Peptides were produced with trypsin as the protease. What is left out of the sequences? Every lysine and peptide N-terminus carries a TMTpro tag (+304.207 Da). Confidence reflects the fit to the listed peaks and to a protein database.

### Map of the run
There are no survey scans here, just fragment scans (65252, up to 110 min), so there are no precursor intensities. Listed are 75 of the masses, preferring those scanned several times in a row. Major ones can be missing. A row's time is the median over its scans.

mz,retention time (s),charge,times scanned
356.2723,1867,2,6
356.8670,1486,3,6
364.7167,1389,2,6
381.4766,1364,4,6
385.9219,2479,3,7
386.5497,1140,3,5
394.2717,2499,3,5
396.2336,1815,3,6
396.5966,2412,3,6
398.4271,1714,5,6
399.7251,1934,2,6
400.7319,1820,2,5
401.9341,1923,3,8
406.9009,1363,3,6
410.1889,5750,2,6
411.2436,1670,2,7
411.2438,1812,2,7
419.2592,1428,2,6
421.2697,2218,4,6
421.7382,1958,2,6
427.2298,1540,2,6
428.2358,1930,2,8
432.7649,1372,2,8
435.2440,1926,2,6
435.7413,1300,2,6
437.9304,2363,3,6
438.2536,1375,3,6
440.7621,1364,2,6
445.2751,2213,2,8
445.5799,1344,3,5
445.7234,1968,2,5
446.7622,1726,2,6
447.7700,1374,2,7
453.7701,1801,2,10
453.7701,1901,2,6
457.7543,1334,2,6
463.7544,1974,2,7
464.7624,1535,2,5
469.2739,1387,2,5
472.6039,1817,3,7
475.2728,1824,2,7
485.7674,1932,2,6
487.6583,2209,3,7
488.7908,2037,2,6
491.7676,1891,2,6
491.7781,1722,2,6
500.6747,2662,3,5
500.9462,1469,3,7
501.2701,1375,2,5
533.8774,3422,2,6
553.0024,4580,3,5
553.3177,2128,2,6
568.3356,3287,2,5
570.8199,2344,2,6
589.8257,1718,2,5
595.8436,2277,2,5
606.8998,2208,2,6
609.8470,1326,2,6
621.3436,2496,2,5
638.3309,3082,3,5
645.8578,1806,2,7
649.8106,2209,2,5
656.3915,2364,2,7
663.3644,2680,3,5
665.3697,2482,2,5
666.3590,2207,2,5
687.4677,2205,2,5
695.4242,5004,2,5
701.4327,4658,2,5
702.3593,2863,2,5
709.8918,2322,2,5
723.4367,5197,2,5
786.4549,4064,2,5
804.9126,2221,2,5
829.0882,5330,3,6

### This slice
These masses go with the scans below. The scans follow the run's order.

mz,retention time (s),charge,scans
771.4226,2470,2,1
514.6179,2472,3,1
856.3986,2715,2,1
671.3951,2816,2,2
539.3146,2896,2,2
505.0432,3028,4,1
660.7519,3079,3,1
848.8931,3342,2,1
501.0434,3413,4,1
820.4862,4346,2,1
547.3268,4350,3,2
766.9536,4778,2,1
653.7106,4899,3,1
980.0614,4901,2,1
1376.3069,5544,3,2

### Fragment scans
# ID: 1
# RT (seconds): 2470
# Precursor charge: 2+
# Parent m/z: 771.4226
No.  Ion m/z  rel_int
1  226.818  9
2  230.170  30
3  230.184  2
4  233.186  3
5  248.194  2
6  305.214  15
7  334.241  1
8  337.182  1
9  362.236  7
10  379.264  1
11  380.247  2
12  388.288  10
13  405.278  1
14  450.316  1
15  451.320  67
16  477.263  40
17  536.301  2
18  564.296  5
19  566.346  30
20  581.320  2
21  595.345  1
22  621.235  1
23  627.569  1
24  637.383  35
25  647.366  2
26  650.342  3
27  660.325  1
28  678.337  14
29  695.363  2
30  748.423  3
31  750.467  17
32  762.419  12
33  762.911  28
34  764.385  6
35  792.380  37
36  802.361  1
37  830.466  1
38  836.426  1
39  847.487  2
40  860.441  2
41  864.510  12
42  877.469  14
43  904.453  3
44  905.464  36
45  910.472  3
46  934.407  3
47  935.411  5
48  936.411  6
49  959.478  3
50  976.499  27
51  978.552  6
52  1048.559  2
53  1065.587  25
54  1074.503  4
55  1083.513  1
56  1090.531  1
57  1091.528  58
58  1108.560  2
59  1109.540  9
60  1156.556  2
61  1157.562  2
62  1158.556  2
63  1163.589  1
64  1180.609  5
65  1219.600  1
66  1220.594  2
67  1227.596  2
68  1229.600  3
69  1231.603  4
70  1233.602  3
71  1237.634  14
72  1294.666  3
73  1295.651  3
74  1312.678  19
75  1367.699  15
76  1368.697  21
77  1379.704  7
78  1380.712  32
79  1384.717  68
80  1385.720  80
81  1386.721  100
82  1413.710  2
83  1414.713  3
Marked peaks: whole tag at 305.214; a1 at 334.241; b1 at 362.236; y1 at 451.320; b2 at 477.263; a3 at 536.301; b3 at 564.296; y2 at 566.346; y3 at 637.383; a4 at 650.342; b4-H2O at 660.325; b4 at 678.337; y4 at 750.467; precursor-H2O^2+ at 762.419; precursor-NH3^2+ at 762.911; a5 at 764.385; b5 at 792.380; y5-NH3 at 847.487; y5 at 864.510; a6 at 877.469; b6 at 905.464; b7-NH3 at 959.478; b7 at 976.499; y6 at 978.552; y7-NH3 at 1048.559; y7 at 1065.587; b8-NH3 at 1074.503; b8 at 1091.528; y8-NH3 at 1163.589; y8 at 1180.609
Putative peptide: GDSNNLADK - firm

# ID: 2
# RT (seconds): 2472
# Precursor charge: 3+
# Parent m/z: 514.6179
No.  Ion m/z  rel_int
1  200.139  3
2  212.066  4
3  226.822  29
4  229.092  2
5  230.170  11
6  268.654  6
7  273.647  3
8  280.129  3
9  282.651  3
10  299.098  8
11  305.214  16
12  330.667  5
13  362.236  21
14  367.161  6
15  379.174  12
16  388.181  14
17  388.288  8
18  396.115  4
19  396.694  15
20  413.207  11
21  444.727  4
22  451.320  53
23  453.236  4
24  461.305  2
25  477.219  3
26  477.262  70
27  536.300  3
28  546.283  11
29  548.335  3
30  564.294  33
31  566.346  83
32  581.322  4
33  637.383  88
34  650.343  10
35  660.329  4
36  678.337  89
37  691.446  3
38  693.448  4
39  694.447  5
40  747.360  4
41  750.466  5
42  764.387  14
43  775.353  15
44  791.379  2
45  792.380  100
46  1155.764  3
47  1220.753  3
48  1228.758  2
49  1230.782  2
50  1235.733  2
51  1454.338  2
The same neutral mass as scan 1, at another charge and at about the same time. Shared peaks include scan 1's b2, b3, b4, b5, y1, y2, y3 and y4.
Marked peaks: internal NN at 229.092; whole tag at 305.214; b1 at 362.236; y1 at 451.320; b2 at 477.262; a3 at 536.300; b3-H2O at 546.283; y2-H2O at 548.335; b3 at 564.294; y2 at 566.346; y3 at 637.383; a4 at 650.343; b4-H2O at 660.329; b4 at 678.337; y4 at 750.466; a5 at 764.387; b5-NH3 at 775.353; b5 at 792.380
Putative peptide: GDSNNLADK - firm

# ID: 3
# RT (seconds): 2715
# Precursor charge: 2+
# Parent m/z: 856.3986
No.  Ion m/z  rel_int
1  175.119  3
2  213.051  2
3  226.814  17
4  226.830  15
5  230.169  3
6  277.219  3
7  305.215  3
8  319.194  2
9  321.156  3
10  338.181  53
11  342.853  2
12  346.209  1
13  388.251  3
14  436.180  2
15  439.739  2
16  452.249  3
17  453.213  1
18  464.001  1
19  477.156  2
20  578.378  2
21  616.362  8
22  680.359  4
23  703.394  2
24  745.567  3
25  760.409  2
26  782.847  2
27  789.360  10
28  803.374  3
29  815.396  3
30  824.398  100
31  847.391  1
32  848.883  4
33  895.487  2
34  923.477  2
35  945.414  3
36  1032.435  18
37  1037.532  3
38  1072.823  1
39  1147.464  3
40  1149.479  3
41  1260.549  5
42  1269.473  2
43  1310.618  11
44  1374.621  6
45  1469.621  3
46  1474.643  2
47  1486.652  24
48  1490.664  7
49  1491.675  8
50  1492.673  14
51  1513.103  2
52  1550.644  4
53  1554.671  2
Marked peaks: y1 at 175.119; whole tag at 305.215; y2-NH3 at 321.156; y2 at 338.181; y3-NH3 at 436.180; b1 at 452.249; y3 at 453.213; b3-CH4SO at 616.362; b3 at 680.359; b4-CH4SO at 703.394; precursor-CH4SO^2+ at 824.398; precursor-H2O^2+ at 847.391; b6-CH4SO at 923.477; y9 at 1032.435; y10 at 1147.464; y11 at 1260.549; b10-CH4SO at 1310.618; b10 at 1374.621
Putative peptide: M(ox)LDSGYNSADYR - firm

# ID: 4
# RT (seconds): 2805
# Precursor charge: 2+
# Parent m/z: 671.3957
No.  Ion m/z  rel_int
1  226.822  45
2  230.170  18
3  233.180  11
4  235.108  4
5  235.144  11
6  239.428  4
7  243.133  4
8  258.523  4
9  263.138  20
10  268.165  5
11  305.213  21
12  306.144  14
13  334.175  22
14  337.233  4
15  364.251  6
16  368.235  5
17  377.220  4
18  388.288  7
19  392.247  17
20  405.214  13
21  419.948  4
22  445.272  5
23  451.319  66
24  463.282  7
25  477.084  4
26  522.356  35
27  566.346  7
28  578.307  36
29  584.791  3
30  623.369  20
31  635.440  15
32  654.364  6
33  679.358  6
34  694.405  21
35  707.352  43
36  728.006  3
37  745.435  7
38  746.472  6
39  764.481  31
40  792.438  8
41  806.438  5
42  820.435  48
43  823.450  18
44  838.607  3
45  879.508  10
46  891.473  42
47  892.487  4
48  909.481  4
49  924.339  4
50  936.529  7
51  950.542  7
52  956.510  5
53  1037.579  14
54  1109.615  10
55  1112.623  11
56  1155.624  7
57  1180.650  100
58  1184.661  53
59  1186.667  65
Marked peaks: whole tag at 305.213; a1 at 364.251; b1 at 392.247; b2-H2O at 445.272; y1 at 451.319; b2 at 463.282; y2 at 522.356; b3 at 578.307; y3 at 635.440; a4 at 679.358; b4 at 707.352; y4-H2O at 746.472; y4 at 764.481; a5 at 792.438; b5 at 820.435; y5 at 879.508; b6 at 891.473; y6 at 950.542
Putative peptide: SADELAK - firm

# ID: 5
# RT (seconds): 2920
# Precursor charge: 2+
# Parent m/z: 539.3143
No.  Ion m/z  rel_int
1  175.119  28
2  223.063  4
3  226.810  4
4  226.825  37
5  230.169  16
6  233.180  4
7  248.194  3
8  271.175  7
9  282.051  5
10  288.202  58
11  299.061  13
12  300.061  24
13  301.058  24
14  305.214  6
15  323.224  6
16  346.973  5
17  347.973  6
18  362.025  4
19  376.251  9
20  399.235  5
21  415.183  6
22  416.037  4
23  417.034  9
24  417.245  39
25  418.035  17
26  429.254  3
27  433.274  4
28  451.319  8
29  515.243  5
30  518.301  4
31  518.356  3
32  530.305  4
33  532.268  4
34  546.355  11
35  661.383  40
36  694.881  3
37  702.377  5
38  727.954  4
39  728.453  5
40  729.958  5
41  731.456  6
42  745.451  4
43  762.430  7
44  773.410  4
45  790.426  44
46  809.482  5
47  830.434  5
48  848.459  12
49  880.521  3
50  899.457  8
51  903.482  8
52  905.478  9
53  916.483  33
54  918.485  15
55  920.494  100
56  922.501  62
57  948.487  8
Marked peaks: y1 at 175.119; y2-NH3 at 271.175; y2 at 288.202; whole tag at 305.214; b1 at 376.251; y3-H2O at 399.235; internal GLN(deam)E at 415.183; y3 at 417.245; b2 at 433.274; y4-NH3 at 515.243; a3 at 518.356; precursor-H2O^2+ at 530.305; y4 at 532.268; b3 at 546.355; b4 at 661.383; y6 at 702.377; a5 at 762.430; b5 at 790.426
Putative peptide: AGLN(deam)EIR - firm

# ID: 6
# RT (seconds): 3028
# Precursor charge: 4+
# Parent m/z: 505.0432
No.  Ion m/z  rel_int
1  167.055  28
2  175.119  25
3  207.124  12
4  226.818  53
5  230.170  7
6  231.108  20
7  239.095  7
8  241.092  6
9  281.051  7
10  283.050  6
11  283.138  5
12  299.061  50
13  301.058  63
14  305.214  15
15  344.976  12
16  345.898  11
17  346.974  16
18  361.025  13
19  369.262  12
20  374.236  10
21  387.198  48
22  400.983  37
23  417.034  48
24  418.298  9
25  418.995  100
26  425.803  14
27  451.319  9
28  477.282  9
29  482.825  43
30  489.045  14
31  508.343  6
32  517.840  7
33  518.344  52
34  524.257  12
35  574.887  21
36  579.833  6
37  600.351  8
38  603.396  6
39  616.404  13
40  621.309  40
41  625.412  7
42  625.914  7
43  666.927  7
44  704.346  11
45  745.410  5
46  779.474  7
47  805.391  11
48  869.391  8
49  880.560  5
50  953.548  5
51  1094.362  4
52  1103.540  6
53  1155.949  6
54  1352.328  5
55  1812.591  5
Marked peaks: y1 at 175.119; whole tag at 305.214; b1^2+ at 369.262; y3 at 387.198; b2^2+ at 425.803; b3^2+ at 482.825; precursor-CH4SO^4+ at 489.045; b4^2+ at 518.344; y4 at 524.257; b5^2+ at 574.887; b6-H2O^2+ at 616.404; y5 at 621.309; b6^2+ at 625.412; b6^2+ M+1 at 625.914; y6-CH4SO at 704.346; y7-CH4SO at 805.391; y7 at 869.391
Putative peptide: KLNALTM(ox)PHPDR - firm

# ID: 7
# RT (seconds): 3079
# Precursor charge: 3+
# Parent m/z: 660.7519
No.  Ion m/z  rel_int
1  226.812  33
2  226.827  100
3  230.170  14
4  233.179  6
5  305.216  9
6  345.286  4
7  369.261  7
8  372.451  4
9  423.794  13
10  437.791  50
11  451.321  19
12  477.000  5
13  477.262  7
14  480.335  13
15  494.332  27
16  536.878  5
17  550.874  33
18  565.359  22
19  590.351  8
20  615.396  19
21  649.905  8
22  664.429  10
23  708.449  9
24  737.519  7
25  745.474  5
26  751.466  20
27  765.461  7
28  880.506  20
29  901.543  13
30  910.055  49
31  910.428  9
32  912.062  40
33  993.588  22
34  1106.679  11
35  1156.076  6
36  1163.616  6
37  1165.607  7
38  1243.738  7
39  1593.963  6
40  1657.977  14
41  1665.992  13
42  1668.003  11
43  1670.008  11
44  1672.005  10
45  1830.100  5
Marked peaks: whole tag at 305.216; b1^2+ at 369.261; b2^2+ at 437.791; y1 at 451.321; b3^2+ at 494.332; b4^2+ at 550.874; y2 at 565.359; b5^2+ at 615.396; b6-H2O^2+ at 649.905; y3 at 664.429; b7^2+ at 708.449; b1 at 737.519; y4 at 751.466; b8^2+ at 765.461; y5 at 880.506; y6 at 993.588; y7 at 1106.679; y8 at 1243.738
Putative peptide: KHILESVNK - firm

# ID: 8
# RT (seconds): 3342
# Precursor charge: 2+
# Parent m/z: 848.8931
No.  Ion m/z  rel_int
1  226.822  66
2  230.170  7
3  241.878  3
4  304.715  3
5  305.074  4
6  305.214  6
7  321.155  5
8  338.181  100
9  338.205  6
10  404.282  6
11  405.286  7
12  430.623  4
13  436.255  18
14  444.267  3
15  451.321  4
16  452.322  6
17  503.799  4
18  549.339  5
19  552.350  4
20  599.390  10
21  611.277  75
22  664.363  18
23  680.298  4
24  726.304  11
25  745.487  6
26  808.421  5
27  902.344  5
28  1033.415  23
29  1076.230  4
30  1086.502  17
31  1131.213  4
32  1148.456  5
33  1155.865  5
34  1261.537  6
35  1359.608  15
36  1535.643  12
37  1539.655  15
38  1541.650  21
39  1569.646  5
Marked peaks: whole tag at 305.214; y2-NH3 at 321.155; y2 at 338.181; b1 at 436.255; b2 at 549.339; y5 at 611.277; b3 at 664.363; y6 at 726.304; b5 at 808.421; y9 at 1033.415; b7 at 1086.502; y10 at 1148.456; y11 at 1261.537; b10 at 1359.608
Putative peptide: MLDSGYN(deam)SADYR - firm

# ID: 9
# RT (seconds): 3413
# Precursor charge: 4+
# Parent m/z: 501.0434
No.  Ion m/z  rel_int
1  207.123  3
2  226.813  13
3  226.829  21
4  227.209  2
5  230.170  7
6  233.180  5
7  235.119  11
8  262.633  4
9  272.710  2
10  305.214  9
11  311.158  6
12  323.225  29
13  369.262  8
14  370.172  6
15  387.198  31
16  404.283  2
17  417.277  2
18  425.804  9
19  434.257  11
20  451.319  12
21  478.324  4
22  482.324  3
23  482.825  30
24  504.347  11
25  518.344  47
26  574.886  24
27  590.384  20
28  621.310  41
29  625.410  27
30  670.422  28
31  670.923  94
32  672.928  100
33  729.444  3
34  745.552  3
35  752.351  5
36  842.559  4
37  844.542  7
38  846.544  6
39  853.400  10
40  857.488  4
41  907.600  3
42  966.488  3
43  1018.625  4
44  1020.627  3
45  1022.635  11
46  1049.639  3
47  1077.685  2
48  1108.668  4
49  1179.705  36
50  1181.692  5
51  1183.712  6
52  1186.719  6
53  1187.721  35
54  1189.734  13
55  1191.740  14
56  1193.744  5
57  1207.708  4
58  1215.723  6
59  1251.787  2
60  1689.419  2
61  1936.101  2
Relative to scan 6, the neutral mass is about 16.00 Da lighter. Recurring here: scan 6's b1^2+, b2^2+, b3^2+, b4^2+, b5^2+, b6^2+, y3 and y5. Moved by the same mass: that scan's y7 to 853.400.
Marked peaks: y4^2+ at 262.633; whole tag at 305.214; y5^2+ at 311.158; b1^2+ at 369.262; y3-NH3 at 370.172; y3 at 387.198; b2^2+ at 425.804; b3^2+ at 482.825; b4^2+ at 518.344; b5^2+ at 574.886; y5 at 621.310; b6^2+ at 625.410; y6 at 752.351; y7 at 853.400; y8 at 966.488
Putative peptide: KLNALTMPHPDR - firm

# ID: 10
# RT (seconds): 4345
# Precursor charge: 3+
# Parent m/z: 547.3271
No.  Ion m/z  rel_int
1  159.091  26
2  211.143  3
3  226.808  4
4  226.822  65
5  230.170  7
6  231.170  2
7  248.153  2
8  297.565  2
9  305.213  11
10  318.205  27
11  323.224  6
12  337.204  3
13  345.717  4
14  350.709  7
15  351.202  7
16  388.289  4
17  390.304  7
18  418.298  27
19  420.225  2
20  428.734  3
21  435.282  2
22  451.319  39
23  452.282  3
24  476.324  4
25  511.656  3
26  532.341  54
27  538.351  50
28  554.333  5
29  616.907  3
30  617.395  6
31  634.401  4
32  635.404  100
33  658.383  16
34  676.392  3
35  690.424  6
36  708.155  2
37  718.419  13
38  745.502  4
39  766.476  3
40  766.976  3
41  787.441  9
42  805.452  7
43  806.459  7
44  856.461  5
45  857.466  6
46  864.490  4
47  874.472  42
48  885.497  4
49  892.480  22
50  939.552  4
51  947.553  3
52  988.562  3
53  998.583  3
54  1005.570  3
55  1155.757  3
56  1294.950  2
Marked peaks: W immonium at 159.091; internal IP at 211.143; whole tag at 305.213; y3^2+ at 318.205; a1 at 390.304; b1 at 418.298; y1 at 451.319; b2 at 532.341; y2 at 538.351; y3-H2O at 617.395; y3 at 635.404; a3 at 690.424; b3 at 718.419; b4-H2O at 787.441; b4 at 805.452; b4 M+1 at 806.459; a5 at 864.490; b5-H2O at 874.472; b5 at 892.480; b6 at 1005.570
Putative peptide: INWSSIPSK - firm

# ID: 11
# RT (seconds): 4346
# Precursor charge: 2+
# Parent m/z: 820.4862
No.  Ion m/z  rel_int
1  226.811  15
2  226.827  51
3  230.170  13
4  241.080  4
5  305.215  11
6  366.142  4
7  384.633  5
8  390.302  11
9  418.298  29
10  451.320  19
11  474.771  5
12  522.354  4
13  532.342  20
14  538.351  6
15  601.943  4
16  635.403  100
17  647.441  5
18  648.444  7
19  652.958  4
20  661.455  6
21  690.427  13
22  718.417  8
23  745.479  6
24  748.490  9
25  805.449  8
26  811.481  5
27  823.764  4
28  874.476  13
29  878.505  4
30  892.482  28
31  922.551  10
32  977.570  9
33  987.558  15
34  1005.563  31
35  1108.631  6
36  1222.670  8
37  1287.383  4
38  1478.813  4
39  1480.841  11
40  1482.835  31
The same neutral mass as scan 10, at another charge and at about the same time. Recurring here: that scan's b2, b3, b4, b5, b6, y1, y2 and y3.
Marked peaks: whole tag at 305.215; a1 at 390.302; b1 at 418.298; y1 at 451.320; b2 at 532.342; y2 at 538.351; y3 at 635.403; a3 at 690.427; b3 at 718.417; y4 at 748.490; b4 at 805.449; precursor-H2O^2+ at 811.481; b5-H2O at 874.476; b5 at 892.482; y6 at 922.551; a6 at 977.570; b6-H2O at 987.558; b6 at 1005.563; y7 at 1108.631; y8 at 1222.670
Putative peptide: INWSSIPSK - firm

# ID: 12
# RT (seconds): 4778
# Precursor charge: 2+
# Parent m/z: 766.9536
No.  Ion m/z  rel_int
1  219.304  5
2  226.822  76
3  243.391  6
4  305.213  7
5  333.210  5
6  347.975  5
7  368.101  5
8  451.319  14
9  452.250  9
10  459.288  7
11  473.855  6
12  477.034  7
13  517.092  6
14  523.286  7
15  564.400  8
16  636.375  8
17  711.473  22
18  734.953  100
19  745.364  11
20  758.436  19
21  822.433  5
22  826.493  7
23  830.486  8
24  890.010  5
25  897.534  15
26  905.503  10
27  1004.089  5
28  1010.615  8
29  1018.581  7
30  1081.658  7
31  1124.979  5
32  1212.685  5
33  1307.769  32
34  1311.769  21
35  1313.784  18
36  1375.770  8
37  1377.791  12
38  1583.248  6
Marked peaks: whole tag at 305.213; y1 at 451.319; b1 at 452.250; b2-CH4SO at 459.288; b2 at 523.286; y2 at 564.400; b3 at 636.375; y3 at 711.473; precursor-CH4SO^2+ at 734.953; precursor-NH3^2+ at 758.436; b5 at 822.433; y4 at 826.493; y5 at 897.534; b6-CH4SO at 905.503; y6 at 1010.615; b7-CH4SO at 1018.581; y7 at 1081.658
Putative peptide: M(ox)AIADFLK - firm

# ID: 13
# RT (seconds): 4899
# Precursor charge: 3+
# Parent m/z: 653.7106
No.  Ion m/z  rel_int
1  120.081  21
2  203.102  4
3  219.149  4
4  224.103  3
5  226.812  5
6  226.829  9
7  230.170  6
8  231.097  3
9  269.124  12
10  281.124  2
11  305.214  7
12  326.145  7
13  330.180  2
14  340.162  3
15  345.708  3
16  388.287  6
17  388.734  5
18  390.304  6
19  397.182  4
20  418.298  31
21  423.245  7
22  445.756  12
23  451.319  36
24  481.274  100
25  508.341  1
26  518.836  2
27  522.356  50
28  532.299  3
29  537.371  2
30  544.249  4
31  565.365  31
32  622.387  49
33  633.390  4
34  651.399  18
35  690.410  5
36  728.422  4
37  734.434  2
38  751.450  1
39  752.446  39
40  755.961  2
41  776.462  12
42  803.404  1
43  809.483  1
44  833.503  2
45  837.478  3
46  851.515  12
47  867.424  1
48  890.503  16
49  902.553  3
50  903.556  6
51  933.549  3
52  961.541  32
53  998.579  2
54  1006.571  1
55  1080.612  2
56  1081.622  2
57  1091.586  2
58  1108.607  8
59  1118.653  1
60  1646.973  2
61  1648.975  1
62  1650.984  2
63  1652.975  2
Marked peaks: F immonium at 120.081; internal TE-CO at 203.102; internal TE at 231.097; internal PGN at 269.124; whole tag at 305.214; internal GPGN at 326.145; internal PGNA at 340.162; a1 at 390.304; b1 at 418.298; y1 at 451.319; y2 at 522.356; a2 at 537.371; b2 at 565.365; b3 at 622.387; y3-H2O at 633.390; y3 at 651.399; y4-H2O at 734.434; y4 at 752.446; b5 at 776.462; y5-H2O at 833.503; y5 at 851.515; b6 at 890.503; a7 at 933.549; b7 at 961.541; y6 at 998.579; a8 at 1080.612; a8 M+1 at 1081.622; b8-NH3 at 1091.586; b8 at 1108.607
Putative peptide: IFGPGNAFVTEAK - firm

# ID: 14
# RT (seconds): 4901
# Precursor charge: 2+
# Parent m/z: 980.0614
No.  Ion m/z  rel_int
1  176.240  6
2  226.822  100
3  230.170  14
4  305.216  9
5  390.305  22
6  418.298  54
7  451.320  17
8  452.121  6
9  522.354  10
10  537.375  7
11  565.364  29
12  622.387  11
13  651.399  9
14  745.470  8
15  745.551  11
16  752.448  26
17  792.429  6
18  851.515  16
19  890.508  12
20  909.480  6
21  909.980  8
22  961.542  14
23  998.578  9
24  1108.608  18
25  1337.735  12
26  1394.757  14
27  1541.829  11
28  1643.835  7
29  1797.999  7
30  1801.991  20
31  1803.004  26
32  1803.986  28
Same neutral mass as scan 13, at another charge and at about the same time. Shared peaks include scan 13's b7, b8, y1, y2, y3, y4, y5 and y6.
Marked peaks: whole tag at 305.216; a1 at 390.305; b1 at 418.298; y1 at 451.320; y2 at 522.354; a2 at 537.375; b2 at 565.364; b3 at 622.387; y3 at 651.399; y4 at 752.448; y5 at 851.515; b6 at 890.508; b7 at 961.542; y6 at 998.578; b8 at 1108.608; y10 at 1337.735; y11 at 1394.757; y12 at 1541.829
Putative peptide: IFGPGNAFVTEAK - firm

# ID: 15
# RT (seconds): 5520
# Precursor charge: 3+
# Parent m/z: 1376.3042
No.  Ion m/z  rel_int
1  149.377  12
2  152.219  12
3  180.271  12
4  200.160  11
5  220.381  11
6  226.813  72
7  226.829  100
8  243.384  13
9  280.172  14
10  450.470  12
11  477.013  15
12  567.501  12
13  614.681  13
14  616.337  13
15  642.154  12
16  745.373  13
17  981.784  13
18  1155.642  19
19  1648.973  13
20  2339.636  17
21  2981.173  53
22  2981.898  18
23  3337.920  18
Marked peaks: none
Putative peptide: none found

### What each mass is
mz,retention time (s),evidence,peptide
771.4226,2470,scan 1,GDSNNLADK
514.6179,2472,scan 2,GDSNNLADK
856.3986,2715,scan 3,M(ox)LDSGYNSADYR
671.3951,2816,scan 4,SADELAK
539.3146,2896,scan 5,AGLN(deam)EIR
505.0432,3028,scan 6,KLNALTM(ox)PHPDR
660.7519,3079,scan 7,KHILESVNK
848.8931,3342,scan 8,MLDSGYN(deam)SADYR
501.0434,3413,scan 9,KLNALTMPHPDR
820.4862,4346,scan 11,INWSSIPSK
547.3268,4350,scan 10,INWSSIPSK
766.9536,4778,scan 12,M(ox)AIADFLK
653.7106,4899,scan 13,IFGPGNAFVTEAK
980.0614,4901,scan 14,IFGPGNAFVTEAK
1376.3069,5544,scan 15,no label